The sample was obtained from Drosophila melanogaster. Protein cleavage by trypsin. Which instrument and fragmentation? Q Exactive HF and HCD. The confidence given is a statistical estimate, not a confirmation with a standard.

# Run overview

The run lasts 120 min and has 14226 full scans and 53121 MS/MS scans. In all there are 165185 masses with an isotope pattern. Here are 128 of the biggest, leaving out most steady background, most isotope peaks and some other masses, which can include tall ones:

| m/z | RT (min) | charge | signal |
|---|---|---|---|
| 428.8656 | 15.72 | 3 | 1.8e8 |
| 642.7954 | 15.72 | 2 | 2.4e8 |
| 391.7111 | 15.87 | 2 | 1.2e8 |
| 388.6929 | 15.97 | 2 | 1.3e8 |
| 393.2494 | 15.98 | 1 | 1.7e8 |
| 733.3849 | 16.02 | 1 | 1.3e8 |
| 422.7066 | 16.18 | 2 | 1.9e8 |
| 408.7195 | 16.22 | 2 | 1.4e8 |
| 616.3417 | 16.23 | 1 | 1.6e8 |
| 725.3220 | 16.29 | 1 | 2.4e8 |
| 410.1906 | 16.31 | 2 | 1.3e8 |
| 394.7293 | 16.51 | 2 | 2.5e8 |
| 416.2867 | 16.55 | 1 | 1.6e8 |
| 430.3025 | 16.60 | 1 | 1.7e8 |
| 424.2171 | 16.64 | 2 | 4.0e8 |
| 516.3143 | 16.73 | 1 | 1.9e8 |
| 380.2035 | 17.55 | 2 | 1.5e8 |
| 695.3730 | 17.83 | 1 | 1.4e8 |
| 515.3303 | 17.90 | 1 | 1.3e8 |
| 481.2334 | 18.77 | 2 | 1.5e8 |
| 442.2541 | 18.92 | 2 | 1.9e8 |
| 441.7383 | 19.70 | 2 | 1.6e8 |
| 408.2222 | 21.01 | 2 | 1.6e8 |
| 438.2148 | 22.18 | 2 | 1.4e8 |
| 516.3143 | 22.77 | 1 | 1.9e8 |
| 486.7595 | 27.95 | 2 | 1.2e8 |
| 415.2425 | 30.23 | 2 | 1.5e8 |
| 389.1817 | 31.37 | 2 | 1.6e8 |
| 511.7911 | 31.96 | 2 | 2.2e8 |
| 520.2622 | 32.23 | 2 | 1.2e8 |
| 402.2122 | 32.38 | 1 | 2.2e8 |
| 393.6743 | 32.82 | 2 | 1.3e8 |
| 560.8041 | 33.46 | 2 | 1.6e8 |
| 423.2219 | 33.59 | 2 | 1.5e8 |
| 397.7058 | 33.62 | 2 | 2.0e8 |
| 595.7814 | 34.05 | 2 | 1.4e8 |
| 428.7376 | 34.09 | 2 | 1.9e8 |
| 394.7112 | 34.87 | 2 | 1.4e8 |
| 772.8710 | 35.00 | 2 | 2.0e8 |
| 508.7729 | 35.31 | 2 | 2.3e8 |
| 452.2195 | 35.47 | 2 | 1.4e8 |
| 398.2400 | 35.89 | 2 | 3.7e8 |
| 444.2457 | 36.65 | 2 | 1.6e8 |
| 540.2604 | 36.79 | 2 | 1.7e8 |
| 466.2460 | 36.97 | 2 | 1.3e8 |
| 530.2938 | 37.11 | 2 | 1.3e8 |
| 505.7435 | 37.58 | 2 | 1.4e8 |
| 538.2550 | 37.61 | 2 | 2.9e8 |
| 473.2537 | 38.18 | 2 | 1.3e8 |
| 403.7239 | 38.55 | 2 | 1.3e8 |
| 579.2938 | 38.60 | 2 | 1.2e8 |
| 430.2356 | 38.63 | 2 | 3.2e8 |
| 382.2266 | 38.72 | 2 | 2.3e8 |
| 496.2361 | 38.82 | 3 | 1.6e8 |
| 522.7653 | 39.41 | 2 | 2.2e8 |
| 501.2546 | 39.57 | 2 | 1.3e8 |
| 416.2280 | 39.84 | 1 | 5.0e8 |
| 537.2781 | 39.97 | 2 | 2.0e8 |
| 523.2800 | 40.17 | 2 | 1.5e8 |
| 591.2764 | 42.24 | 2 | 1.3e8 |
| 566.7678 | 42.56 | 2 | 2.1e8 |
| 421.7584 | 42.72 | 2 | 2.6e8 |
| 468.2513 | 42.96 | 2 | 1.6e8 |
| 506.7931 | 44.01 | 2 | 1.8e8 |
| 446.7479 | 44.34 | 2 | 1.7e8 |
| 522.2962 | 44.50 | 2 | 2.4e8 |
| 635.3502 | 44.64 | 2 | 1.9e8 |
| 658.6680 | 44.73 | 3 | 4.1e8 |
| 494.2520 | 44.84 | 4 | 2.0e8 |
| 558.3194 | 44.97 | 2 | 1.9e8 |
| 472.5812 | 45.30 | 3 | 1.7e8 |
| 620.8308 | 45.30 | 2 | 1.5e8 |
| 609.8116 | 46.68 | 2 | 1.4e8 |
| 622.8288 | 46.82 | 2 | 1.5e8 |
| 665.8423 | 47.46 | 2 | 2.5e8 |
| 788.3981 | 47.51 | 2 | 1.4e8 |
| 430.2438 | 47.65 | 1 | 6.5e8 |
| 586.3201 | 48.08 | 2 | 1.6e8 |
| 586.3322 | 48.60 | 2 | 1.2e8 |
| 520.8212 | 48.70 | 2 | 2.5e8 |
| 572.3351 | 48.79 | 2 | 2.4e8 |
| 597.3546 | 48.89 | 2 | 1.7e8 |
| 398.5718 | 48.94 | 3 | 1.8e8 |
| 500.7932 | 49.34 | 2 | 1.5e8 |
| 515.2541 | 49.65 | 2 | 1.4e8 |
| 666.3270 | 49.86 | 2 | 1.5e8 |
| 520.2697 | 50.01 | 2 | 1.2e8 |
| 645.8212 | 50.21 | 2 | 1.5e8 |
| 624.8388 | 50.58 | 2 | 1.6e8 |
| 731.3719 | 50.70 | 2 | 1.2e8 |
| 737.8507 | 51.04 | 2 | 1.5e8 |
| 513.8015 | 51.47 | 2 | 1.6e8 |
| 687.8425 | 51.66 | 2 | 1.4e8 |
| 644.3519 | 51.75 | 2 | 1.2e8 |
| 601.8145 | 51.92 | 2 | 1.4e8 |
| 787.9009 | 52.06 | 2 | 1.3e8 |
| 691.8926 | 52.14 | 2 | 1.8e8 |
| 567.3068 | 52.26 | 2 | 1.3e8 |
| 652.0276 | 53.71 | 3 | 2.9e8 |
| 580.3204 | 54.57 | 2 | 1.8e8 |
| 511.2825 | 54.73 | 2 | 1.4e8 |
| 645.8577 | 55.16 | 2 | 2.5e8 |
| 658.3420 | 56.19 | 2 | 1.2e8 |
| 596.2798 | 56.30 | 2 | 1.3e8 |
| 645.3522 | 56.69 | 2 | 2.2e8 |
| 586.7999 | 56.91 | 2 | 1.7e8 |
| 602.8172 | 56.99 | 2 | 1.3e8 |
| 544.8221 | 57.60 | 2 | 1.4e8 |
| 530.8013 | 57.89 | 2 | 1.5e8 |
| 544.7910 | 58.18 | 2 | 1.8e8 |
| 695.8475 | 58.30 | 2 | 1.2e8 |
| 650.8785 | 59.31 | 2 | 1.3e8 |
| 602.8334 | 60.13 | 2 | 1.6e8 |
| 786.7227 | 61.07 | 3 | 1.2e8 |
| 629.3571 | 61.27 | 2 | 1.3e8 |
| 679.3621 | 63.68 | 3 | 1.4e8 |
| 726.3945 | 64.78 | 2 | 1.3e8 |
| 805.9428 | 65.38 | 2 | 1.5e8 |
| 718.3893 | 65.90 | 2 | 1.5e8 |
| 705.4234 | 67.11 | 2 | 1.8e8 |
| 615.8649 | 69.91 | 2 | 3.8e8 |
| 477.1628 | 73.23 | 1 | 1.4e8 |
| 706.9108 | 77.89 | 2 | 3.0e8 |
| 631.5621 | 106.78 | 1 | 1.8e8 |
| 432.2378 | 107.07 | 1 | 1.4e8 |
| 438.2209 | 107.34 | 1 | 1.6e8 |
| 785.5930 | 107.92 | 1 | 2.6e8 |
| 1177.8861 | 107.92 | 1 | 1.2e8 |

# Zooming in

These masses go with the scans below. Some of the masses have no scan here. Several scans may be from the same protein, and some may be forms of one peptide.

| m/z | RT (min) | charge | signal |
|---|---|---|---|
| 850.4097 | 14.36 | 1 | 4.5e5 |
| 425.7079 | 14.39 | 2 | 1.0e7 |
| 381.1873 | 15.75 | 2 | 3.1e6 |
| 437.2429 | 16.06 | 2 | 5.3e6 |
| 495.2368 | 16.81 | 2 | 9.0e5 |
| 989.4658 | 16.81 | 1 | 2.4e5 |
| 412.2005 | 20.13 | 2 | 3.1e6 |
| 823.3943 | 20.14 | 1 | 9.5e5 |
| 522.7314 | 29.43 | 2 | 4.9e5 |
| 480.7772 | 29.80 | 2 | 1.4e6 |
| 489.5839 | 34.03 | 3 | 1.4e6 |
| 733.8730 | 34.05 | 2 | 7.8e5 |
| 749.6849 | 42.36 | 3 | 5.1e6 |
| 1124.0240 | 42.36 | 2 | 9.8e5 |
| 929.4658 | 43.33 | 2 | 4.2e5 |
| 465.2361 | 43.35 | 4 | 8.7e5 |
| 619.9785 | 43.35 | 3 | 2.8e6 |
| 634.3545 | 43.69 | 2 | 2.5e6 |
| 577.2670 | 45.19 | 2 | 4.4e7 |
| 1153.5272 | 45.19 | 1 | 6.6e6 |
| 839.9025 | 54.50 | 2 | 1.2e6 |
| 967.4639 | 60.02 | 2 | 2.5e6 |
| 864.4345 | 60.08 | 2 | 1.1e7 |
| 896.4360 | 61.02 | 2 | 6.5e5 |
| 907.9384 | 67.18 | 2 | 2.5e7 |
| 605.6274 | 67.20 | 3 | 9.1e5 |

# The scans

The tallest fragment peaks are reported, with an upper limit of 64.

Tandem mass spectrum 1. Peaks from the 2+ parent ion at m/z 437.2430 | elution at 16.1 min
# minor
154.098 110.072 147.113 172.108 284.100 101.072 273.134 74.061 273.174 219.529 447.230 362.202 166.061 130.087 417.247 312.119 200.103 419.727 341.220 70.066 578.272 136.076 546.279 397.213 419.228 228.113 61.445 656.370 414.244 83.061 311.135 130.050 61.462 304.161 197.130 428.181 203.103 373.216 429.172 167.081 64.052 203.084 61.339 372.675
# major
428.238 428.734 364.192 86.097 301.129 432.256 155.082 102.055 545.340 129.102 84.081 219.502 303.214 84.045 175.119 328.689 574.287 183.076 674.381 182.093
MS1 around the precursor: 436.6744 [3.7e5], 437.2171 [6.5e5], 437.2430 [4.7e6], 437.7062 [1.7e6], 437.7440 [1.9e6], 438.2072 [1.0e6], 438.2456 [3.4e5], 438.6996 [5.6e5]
Fragment assignments: 147.11 is y(1), 303.21 is y(2), 432.26 is y(3), 545.34 is y(4), 273.17 is y(4)++, 674.38 is y(5), 373.22 is y(6)++, 200.10 is b(2), 364.19 is b(6)++, 129.10 is y(1)-H2O, 130.09 is y(1)-NH3, 414.24 is y(3)-H2O, 656.37 is y(5)-H2O, 328.69 is y(5)-H2O++, 182.09 is b(2)-H2O, 183.08 is b(2)-NH3, 311.14 is b(3)-H2O, 312.12 is b(3)-NH3, 101.07 is a(1), 172.11 is a(2), 428.24 is precursor-H2O++, 428.73 is precursor-NH3++, 84.05 is immonium E-H2O, 84.08 is immonium K-NH3, 86.10 is immonium L/I, 102.06 is immonium E
Candidates, best first:
  QAEIERK	0.98
Source protein: Troponin I (wupA, P36188)

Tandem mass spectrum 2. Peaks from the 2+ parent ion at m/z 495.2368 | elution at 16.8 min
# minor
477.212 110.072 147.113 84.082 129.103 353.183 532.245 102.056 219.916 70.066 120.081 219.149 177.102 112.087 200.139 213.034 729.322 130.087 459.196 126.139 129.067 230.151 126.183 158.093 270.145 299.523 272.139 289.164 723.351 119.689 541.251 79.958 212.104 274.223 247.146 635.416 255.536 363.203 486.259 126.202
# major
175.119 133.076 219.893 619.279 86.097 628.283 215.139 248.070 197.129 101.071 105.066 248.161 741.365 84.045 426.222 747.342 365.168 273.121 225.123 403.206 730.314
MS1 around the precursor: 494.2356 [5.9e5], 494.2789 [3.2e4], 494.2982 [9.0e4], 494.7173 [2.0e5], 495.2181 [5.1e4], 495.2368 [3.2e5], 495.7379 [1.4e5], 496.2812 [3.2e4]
Fragment assignments: 175.12 is y(1), 289.16 is y(2), 403.21 is y(3), 532.25 is y(4), 619.28 is y(5), 747.34 is y(6), 158.09 is y(1)-NH3, 272.14 is y(2)-NH3, 729.32 is y(6)-H2O, 730.31 is y(6)-NH3, 365.17 is y(6)-H2O++, 225.12 is b(2)-H2O, 353.18 is b(3)-H2O, 102.06 is a(1), 215.14 is a(2), 84.05 is immonium E-H2O, 86.10 is immonium L/I, 101.07 is immonium Q, 112.09 is immonium R-NH3
Candidates, best first:
  ELQSENNR	0.99
Source protein: Carbonic anhydrase (CAH7, Q9VH26)

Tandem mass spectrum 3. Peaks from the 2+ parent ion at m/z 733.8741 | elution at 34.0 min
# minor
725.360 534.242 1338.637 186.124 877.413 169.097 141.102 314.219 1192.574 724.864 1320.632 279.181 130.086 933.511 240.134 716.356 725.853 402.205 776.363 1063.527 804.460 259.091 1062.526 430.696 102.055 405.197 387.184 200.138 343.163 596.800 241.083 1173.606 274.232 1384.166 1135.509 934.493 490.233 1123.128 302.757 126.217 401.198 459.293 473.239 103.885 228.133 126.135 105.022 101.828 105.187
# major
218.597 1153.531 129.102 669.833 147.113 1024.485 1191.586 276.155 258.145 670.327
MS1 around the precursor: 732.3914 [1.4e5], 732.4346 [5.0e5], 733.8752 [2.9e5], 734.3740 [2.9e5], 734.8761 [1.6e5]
Fragment assignments: 147.11 is y(1), 276.16 is y(2), 405.20 is y(3), 534.24 is y(4), 776.36 is y(6), 877.41 is y(7), 1024.49 is y(8), 1153.53 is y(9), 1338.64 is y(10), 669.83 is y(10)++, 314.22 is b(2), 804.46 is b(6), 933.51 is b(7), 1191.59 is b(9), 1320.63 is b(10), 129.10 is y(1)-H2O, 130.09 is y(1)-NH3, 258.15 is y(2)-H2O, 387.18 is y(3)-H2O, 430.70 is y(7)-NH3++, 1135.51 is y(9)-H2O, 724.86 is precursor-H2O++, 725.36 is precursor-NH3++, 241.08 is int EE-H2O, 259.09 is int EE, 102.06 is immonium E
Candidates, best first:
  KK(cam)EFTLEEEEK	0.85
  K(cam)KEFTLEEEEK	0.05
The doubt is over which residue is modified.
Source protein: Troponin I (wupA, P36188)

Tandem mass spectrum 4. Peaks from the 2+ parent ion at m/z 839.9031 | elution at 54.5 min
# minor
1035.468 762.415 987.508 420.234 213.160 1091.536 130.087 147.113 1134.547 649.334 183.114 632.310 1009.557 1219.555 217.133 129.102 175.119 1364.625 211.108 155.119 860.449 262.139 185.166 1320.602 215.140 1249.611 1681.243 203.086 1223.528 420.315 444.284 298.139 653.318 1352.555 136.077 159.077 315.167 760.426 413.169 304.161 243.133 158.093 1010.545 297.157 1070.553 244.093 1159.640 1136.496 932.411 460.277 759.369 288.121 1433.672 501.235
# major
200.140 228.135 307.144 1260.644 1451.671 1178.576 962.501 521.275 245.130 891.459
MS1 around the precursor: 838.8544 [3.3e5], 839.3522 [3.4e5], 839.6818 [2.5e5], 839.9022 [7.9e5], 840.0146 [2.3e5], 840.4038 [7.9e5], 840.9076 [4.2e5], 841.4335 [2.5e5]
Fragment assignments: 147.11 is y(1), 307.14 is y(2), 420.23 is y(3), 521.28 is y(4), 649.33 is y(5), 762.42 is y(6), 891.46 is y(7), 962.50 is y(8), 1091.54 is y(9), 1178.58 is y(10), 1249.61 is y(11), 1364.63 is y(12), 1451.67 is y(13), 228.14 is b(2), 315.17 is b(3), 501.24 is b(5), 129.10 is y(1)-H2O, 130.09 is y(1)-NH3, 632.31 is y(5)-NH3, 1433.67 is y(13)-H2O, 211.11 is b(2)-NH3, 297.16 is b(3)-H2O, 298.14 is b(3)-NH3, 413.17 is b(4)-NH3, 200.14 is a(2), 159.08 is int AS, 215.14 is int TI, 243.13 is int EL, 288.12 is int ASE
Candidates, best first:
  NLSDASEAELQTIC(cam)K	0.99
Source protein: a variant or close relative of Troponin I (wupA, P36188)

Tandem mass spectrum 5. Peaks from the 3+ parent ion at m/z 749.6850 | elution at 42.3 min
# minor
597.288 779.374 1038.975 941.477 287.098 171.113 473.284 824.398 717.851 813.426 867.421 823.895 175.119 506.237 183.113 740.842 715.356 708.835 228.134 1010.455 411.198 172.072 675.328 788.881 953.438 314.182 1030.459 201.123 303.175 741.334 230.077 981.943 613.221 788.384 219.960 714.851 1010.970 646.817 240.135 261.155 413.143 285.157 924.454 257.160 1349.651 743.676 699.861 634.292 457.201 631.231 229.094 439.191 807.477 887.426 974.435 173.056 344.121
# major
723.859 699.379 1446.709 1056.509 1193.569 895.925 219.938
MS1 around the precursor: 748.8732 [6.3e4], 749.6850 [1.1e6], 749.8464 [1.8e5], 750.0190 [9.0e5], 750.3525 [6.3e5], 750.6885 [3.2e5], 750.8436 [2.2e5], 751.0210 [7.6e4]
Fragment assignments: 175.12 is y(1), 303.18 is y(2), 473.28 is y(4), 699.38 is y(6), 813.43 is y(7), 941.48 is y(8), 1056.51 is y(9), 1193.57 is y(10), 597.29 is y(10)++, 646.82 is y(11)++, 1349.65 is y(12), 675.33 is y(12)++, 1446.71 is y(13), 723.86 is y(13)++, 788.38 is y(14)++, 823.90 is y(15)++, 867.42 is y(16)++, 895.93 is y(17)++, 953.44 is y(18)++, 981.94 is y(19)++, 1010.46 is y(20)++, 1038.98 is y(21)++, 171.11 is b(2), 228.13 is b(3), 285.16 is b(4), 457.20 is b(6), 924.45 is y(8)-NH3, 714.85 is y(13)-H2O++, 715.36 is y(13)-NH3++, 779.37 is y(14)-H2O++, 887.43 is y(17)-NH3++, 1030.46 is y(21)-NH3++, 439.19 is b(6)-H2O, 257.16 is a(4), 743.68 is precursor-H2O+++, 172.07 is int GGG, 173.06 is int GD, 230.08 is int GGD, 287.10 is int GGGD, 506.24 is int PGVHD, 634.29 is int PGVHDQ, 788.88 is y(14)++ iso1, 824.40 is y(15)++ iso1
Candidates, best first:
  GLGGGDGSAEPGVHDQNPEGLQR	0.99
Source protein: LD37574p (yps, Q95RE4)

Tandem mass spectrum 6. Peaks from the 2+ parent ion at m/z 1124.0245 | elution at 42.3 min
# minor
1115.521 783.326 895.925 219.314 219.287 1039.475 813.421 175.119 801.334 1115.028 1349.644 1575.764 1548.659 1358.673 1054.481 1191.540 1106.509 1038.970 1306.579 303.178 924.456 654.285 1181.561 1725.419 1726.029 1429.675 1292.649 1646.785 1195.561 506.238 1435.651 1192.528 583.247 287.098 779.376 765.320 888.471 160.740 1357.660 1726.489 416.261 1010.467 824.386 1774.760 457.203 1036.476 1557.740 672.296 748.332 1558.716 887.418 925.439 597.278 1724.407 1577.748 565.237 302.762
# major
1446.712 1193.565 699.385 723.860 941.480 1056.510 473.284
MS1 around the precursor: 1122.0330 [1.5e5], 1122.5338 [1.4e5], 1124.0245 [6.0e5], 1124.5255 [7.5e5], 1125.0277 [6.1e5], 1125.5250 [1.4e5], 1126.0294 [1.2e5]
Same neutral mass as scan 5, at another charge and at about the same time. Shared peaks include that scan's y(9), y(10), y(12), y(13), y(13)++, y(17)++, y(20)++ and y(21)++.
Fragment assignments: 175.12 is y(1), 303.18 is y(2), 416.26 is y(3), 473.28 is y(4), 699.39 is y(6), 813.42 is y(7), 941.48 is y(8), 1056.51 is y(9), 1193.57 is y(10), 1292.65 is y(11), 1349.64 is y(12), 1446.71 is y(13), 723.86 is y(13)++, 1575.76 is y(14), 1646.79 is y(15), 895.93 is y(17)++, 1010.47 is y(20)++, 1038.97 is y(21)++, 457.20 is b(6), 672.30 is b(9), 801.33 is b(10), 1054.48 is b(13), 1191.54 is b(14), 1306.58 is b(15), 1548.66 is b(17), 1774.76 is b(19), 924.46 is y(8)-NH3, 1039.48 is y(9)-NH3, 1429.68 is y(13)-NH3, 1557.74 is y(14)-H2O, 1558.72 is y(14)-NH3, 779.38 is y(14)-H2O++, 887.42 is y(17)-NH3++, 583.25 is b(8)-H2O, 654.29 is b(9)-H2O, 783.33 is b(10)-H2O, 1036.48 is b(13)-H2O, 1115.03 is precursor-H2O++, 1115.52 is precursor-NH3++, 287.10 is int GGGD, 506.24 is int PGVHD
Candidates, best first:
  GLGGGDGSAEPGVHDQNPEGLQR	0.99
Source protein: LD37574p (yps, Q95RE4)

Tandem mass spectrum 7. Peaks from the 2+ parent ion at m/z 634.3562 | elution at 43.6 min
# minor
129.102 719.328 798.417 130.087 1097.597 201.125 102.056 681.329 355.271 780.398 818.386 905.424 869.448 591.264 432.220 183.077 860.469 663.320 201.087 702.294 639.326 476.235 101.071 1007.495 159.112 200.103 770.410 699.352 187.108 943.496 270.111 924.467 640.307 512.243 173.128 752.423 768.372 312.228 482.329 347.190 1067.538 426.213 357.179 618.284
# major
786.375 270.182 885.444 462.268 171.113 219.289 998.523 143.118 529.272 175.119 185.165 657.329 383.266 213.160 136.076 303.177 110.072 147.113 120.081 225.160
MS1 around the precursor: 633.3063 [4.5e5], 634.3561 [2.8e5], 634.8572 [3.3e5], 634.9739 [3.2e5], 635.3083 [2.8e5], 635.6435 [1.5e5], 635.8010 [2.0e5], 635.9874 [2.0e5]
Fragment assignments: 175.12 is y(1), 303.18 is y(2), 432.22 is y(3), 529.27 is y(4), 657.33 is y(5), 786.38 is y(6), 885.44 is y(7), 998.52 is y(8), 1097.60 is y(9), 171.11 is b(2), 270.18 is b(3), 383.27 is b(4), 482.33 is b(5), 512.24 is y(4)-NH3, 639.33 is y(5)-H2O, 640.31 is y(5)-NH3, 143.12 is a(2), 355.27 is a(4), 185.17 is int VL-CO, 213.16 is int VL, 312.23 is int VVL, 357.18 is int VEQ, 101.07 is immonium Q, 102.06 is immonium E
Candidates, best first:
  AVVLVEQPEQR	0.99
Source protein: Carbonic anhydrase (CAH7, Q9VH26)
Likely co-fragmented peptide: EASRPASVAESVQDEAEK (3+, m/z 634.97): 147.11 is y(1), 201.09 is b(2), 347.19 is y(3), 476.24 is y(4), 591.26 is y(5), 818.39 is y(7), 869.45 is b(9), 905.42 is y(8)

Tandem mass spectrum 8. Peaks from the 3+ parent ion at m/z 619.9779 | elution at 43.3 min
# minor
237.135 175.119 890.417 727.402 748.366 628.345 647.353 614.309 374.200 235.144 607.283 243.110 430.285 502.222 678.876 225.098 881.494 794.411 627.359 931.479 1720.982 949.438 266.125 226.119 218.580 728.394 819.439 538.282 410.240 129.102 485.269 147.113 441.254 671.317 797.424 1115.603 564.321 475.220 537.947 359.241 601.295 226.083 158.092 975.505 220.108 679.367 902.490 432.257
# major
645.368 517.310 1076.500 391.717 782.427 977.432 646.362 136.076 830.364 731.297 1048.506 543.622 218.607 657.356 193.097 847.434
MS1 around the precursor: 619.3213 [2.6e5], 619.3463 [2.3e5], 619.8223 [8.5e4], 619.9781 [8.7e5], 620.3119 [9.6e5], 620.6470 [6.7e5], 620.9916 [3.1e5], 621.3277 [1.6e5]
Fragment assignments: 175.12 is y(1), 359.24 is y(3), 517.31 is y(5), 645.37 is y(6), 782.43 is y(7), 391.72 is y(7)++, 881.49 is y(8), 441.25 is y(8)++, 564.32 is y(10)++, 543.62 is y(14)+++, 731.30 is b(6), 830.36 is b(7), 977.43 is b(8), 1076.50 is b(9), 607.28 is b(10)++, 671.32 is b(11)++, 158.09 is y(1)-NH3, 627.36 is y(6)-H2O, 628.35 is y(6)-NH3, 949.44 is a(8), 1048.51 is a(9), 614.31 is precursor-NH3+++, 237.14 is int VH, 266.13 is int HQ
Candidates, best first:
  NDTREDVFVHQSAIAR	0.99
Source protein: LD37574p (yps, Q95RE4)

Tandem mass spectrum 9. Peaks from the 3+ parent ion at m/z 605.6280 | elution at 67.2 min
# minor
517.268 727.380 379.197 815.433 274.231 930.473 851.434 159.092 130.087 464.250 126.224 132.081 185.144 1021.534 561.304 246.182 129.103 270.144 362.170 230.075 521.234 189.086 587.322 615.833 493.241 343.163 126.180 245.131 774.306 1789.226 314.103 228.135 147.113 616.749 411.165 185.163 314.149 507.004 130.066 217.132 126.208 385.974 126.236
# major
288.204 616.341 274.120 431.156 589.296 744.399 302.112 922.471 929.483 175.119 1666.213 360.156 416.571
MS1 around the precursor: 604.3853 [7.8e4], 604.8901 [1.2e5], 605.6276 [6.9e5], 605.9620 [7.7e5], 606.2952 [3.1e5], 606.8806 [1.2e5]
Fragment assignments: 175.12 is y(1), 288.20 is y(2), 517.27 is y(4), 616.34 is y(5), 744.40 is y(6), 815.43 is y(7), 929.48 is y(8), 302.11 is b(2), 431.16 is b(3), 727.38 is y(6)-NH3, 274.12 is a(2), 228.14 is int IN, 230.08 is int ND, 343.16 is int IND, 159.09 is immonium W
Candidates, best first:
  DWEINDLNAQVNDLR	0.99
Source protein: Troponin I (wupA, P36188)

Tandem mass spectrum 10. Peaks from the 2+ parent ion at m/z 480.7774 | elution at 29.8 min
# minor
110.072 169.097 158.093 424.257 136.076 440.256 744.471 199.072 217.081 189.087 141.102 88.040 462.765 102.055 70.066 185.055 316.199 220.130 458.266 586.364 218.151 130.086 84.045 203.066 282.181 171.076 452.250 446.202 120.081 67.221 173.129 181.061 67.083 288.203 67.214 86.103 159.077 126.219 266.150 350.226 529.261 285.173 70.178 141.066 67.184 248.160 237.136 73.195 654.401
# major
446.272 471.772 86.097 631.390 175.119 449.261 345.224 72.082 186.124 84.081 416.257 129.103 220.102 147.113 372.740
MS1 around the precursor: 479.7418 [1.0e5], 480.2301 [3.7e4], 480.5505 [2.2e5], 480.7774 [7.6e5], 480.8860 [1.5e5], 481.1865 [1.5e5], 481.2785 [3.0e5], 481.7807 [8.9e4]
Fragment assignments: 175.12 is y(1), 288.20 is y(2), 345.22 is y(3), 446.27 is y(4), 631.39 is y(5), 316.20 is y(5)++, 744.47 is y(6), 372.74 is y(6)++, 416.26 is y(7)++, 217.08 is b(2), 158.09 is y(1)-NH3, 199.07 is b(2)-H2O, 102.06 is a(1), 189.09 is a(2), 471.77 is precursor-H2O++, 141.07 is int TG-H2O, 159.08 is int TG, 84.05 is immonium E-H2O, 86.10 is immonium L/I
Candidates, best first:
  ESLK(cam)TGLR	0.75
Source protein: Protein stunted (sun, Q9VXN2), if the peptide is right

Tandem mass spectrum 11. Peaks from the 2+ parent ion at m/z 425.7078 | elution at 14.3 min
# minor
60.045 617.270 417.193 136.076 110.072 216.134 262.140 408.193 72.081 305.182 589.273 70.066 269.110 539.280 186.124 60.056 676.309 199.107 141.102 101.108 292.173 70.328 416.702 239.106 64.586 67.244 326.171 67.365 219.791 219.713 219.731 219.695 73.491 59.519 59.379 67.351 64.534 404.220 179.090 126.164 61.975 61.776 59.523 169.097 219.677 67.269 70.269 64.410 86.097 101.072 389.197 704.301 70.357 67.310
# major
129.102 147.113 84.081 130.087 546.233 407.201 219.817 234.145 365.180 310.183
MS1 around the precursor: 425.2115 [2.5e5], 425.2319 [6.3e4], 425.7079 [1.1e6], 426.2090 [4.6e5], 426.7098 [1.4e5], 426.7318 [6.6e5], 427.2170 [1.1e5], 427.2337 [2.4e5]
Fragment assignments: 147.11 is y(1), 234.15 is y(2), 305.18 is y(3), 417.19 is b(3), 546.23 is b(4), 617.27 is b(5), 704.30 is b(6), 129.10 is y(1)-H2O, 130.09 is y(1)-NH3, 216.13 is y(2)-H2O, 389.20 is a(3), 589.27 is a(5), 676.31 is a(6), 416.70 is precursor-H2O++, 60.05 is immonium S, 84.08 is immonium K-NH3, 101.11 is immonium K
Candidates, best first:
  RMEEASK	0.95
Source protein: Troponin I (wupA, P36188)

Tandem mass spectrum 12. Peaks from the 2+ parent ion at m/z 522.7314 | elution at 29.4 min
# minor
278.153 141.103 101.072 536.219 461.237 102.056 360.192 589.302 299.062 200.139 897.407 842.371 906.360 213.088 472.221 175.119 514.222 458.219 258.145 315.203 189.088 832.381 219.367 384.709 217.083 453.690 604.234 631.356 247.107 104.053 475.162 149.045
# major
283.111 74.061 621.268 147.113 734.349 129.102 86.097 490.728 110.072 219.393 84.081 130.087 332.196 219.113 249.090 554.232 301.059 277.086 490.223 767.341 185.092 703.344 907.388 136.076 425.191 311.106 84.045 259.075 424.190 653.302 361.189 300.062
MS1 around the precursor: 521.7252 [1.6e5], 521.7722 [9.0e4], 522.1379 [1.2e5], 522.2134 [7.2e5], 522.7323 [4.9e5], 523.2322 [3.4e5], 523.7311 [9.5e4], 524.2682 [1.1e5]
Fragment assignments: 147.11 is y(1), 332.20 is y(3), 461.24 is y(4), 621.27 is y(5), 734.35 is y(6), 897.41 is y(7), 311.11 is b(2), 424.19 is b(3), 129.10 is y(1)-H2O, 130.09 is y(1)-NH3, 258.15 is y(2)-NH3, 604.23 is y(5)-NH3, 247.11 is b(2)-CH4SO, 360.19 is b(3)-CH4SO, 283.11 is a(2), 490.73 is precursor-CH4SO++, 475.16 is int C(cam)EGQ, 84.05 is immonium E-H2O, 84.08 is immonium K-NH3, 86.10 is immonium L/I, 101.07 is immonium Q, 102.06 is immonium E, 104.05 is immonium M, 136.08 is immonium Y
Candidates, best first:
  M(ox)YIC(cam)EGQK	0.90
Source protein: Troponin I (wupA, P36188)
Likely co-fragmented peptide: M(ox)ENVEM(ox)MK (2+, m/z 522.21): 277.09 is b(2), 278.15 is y(2), 425.19 is y(3), 554.23 is y(4), 653.30 is y(5), 767.34 is y(6)

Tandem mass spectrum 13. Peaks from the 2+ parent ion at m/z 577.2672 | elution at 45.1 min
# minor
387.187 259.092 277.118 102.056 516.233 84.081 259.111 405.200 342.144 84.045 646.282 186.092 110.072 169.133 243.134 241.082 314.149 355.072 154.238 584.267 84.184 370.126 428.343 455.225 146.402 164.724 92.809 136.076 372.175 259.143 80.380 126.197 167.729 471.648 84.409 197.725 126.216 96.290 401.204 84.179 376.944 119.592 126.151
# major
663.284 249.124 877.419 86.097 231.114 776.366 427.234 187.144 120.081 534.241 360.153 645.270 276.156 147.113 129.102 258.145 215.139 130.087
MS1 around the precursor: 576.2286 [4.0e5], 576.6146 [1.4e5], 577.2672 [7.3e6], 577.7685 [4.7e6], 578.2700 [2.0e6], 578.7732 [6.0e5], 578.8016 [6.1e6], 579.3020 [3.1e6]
Relative to scan 3, the neutral mass is about 313.21 Da lighter. The peaks in common include scan 3's y(1), y(2), y(3), y(4), y(6) and y(7).
Fragment assignments: 147.11 is y(1), 276.16 is y(2), 405.20 is y(3), 534.24 is y(4), 663.28 is y(5), 776.37 is y(6), 877.42 is y(7), 277.12 is b(2), 129.10 is y(1)-H2O, 130.09 is y(1)-NH3, 258.15 is y(2)-H2O, 387.19 is y(3)-H2O, 516.23 is y(4)-H2O, 645.27 is y(5)-H2O, 259.11 is b(2)-H2O, 360.15 is b(3)-H2O, 102.06 is a(1), 249.12 is a(2), 187.14 is int TL-CO, 215.14 is int TL, 241.08 is int EE-H2O, 243.13 is int LE, 259.09 is int EE, 372.18 is int LEE, 84.05 is immonium E-H2O, 84.08 is immonium K-NH3, 86.10 is immonium L/I, 120.08 is immonium F
Candidates, best first:
  EFTLEEEEK	0.99
Source protein: Troponin I (wupA, P36188)

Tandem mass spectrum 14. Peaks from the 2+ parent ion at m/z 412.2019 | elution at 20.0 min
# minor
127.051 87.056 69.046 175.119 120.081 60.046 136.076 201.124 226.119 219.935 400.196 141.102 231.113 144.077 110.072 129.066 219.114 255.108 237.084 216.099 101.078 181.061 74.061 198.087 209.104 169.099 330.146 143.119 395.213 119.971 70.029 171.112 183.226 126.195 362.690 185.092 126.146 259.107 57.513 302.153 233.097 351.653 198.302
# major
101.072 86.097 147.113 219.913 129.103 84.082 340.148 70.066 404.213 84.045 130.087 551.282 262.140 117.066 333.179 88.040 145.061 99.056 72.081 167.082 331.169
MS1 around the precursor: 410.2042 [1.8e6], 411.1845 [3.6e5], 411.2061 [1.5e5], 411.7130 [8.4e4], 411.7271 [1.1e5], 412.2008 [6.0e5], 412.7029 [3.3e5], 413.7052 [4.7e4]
Fragment assignments: 147.11 is y(1), 262.14 is y(2), 333.18 is y(3), 404.21 is y(4), 551.28 is y(5), 145.06 is b(2), 129.10 is y(1)-H2O, 130.09 is y(1)-NH3, 331.17 is y(6)-H2O++, 127.05 is b(2)-H2O, 255.11 is b(3)-H2O, 117.07 is a(2), 60.05 is immonium S, 84.05 is immonium Q-NH3, 84.08 is immonium K-NH3, 88.04 is immonium D, 101.07 is immonium Q, 120.08 is immonium F
Candidates, best first:
  GSQFAADK	0.99
Source protein: LD37574p (yps, Q95RE4)

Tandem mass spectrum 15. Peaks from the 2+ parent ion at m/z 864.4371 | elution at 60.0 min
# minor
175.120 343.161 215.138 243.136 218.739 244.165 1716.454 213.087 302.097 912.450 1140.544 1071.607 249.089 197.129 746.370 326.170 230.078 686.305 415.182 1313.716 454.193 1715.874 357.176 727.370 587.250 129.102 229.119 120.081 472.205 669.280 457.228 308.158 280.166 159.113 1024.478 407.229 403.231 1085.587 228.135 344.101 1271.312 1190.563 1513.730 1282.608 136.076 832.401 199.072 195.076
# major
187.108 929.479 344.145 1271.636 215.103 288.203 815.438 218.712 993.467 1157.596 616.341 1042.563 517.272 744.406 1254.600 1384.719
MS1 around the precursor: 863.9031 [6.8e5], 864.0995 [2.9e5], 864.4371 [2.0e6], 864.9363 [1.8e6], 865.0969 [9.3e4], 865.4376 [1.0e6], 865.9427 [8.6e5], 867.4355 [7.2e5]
Fragment assignments: 175.12 is y(1), 288.20 is y(2), 403.23 is y(3), 517.27 is y(4), 616.34 is y(5), 744.41 is y(6), 815.44 is y(7), 929.48 is y(8), 1042.56 is y(9), 1157.60 is y(10), 1271.64 is y(11), 1384.72 is y(12), 215.10 is b(2), 344.15 is b(3), 457.23 is b(4), 686.31 is b(6), 727.37 is y(6)-NH3, 912.45 is y(8)-NH3, 1254.60 is y(11)-NH3, 669.28 is b(6)-NH3, 187.11 is a(2), 215.14 is int EI-CO, 228.14 is int IN, 229.12 is int VE, 230.08 is int ND, 243.14 is int EI, 343.16 is int IND, 357.18 is int EIN, 472.21 is int EIND
Candidates, best first:
  DVEINDLNAQVNDLR	0.90
Source protein: a variant or close relative of Troponin I (wupA, P36188)

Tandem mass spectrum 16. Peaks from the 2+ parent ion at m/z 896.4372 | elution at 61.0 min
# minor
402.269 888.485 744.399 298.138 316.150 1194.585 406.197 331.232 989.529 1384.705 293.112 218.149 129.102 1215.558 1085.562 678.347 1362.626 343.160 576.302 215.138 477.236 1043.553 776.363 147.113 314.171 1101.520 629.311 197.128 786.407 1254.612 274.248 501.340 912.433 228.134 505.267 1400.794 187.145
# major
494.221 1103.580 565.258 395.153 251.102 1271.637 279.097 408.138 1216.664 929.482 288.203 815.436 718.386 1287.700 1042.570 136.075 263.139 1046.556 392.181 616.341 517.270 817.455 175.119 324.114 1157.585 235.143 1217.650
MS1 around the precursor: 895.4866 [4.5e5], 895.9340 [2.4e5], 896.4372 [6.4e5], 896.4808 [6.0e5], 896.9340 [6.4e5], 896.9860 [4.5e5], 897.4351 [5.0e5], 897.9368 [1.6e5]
Fragment assignments: 175.12 is y(1), 288.20 is y(2), 517.27 is y(4), 616.34 is y(5), 744.40 is y(6), 815.44 is y(7), 929.48 is y(8), 1042.57 is y(9), 1157.59 is y(10), 1271.64 is y(11), 1384.71 is y(12), 279.10 is b(2), 408.14 is b(3), 1254.61 is y(11)-NH3, 251.10 is a(2), 343.16 is int IND, 406.20 is int YEI, 136.08 is immonium Y
Candidates, best first:
  DYEINDLNAQVNDLR	0.90
Source protein: a variant or close relative of Troponin I (wupA, P36188)
Likely co-fragmented peptide: VYELALGGTAVGTGLNTR (2+, m/z 896.49): 263.14 is b(2), 392.18 is b(3), 505.27 is b(4), 576.30 is b(5), 718.39 is y(7), 817.46 is y(8), 888.49 is y(9), 1046.56 is y(11), 1103.58 is y(12), 1216.66 is y(13), 1287.70 is y(14)

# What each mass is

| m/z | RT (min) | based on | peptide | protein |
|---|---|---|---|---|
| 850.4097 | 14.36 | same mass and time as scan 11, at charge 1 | RMEEASK | wupA |
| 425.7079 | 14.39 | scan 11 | RMEEASK | wupA |
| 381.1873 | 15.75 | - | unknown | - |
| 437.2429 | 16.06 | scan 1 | QAEIERK | wupA |
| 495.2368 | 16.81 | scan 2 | ELQSENNR | CAH7 |
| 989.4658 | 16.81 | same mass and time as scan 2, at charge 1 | ELQSENNR | CAH7 |
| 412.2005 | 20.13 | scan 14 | GSQFAADK | yps |
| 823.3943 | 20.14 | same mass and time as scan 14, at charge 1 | GSQFAADK | yps |
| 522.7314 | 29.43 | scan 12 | M(ox)YIC(cam)EGQK | wupA |
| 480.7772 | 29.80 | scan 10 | ESLK(cam)TGLR (uncertain) | sun, if the peptide is right |
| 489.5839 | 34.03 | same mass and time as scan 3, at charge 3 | KK(cam)EFTLEEEEK (site uncertain) | wupA |
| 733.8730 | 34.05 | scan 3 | KK(cam)EFTLEEEEK (site uncertain) | wupA |
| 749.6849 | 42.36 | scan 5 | GLGGGDGSAEPGVHDQNPEGLQR | yps |
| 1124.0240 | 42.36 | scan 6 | GLGGGDGSAEPGVHDQNPEGLQR | yps |
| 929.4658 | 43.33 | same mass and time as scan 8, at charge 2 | NDTREDVFVHQSAIAR | yps |
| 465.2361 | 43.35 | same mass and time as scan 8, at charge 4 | NDTREDVFVHQSAIAR | yps |
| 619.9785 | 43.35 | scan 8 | NDTREDVFVHQSAIAR | yps |
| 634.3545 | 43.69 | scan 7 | AVVLVEQPEQR | CAH7 |
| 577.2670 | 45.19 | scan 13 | EFTLEEEEK | wupA |
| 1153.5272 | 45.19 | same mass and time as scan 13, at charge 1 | EFTLEEEEK | wupA |
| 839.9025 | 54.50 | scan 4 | NLSDASEAELQTIC(cam)K | a variant or close relative of wupA |
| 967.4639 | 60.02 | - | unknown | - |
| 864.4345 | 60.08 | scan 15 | DVEINDLNAQVNDLR | a variant or close relative of wupA |
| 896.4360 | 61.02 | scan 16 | DYEINDLNAQVNDLR | a variant or close relative of wupA |
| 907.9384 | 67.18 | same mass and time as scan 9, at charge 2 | DWEINDLNAQVNDLR | wupA |
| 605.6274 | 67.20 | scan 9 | DWEINDLNAQVNDLR | wupA |

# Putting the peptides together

- Scans 1, 3, 4, 9, 11, 12, 13, 15 and 16: 9 peptides of Troponin I (wupA, P36188) or of its close relatives.
- Scans 2 and 7: 2 peptides of Carbonic anhydrase (CAH7, Q9VH26). These scans cover residues 260-278 of its 304 residues.
- Scans 5, 6, 8 and 14: 3 peptides of LD37574p (yps, Q95RE4). These scans cover residues 81-96, 138-145 and 243-265 of its 352 residues.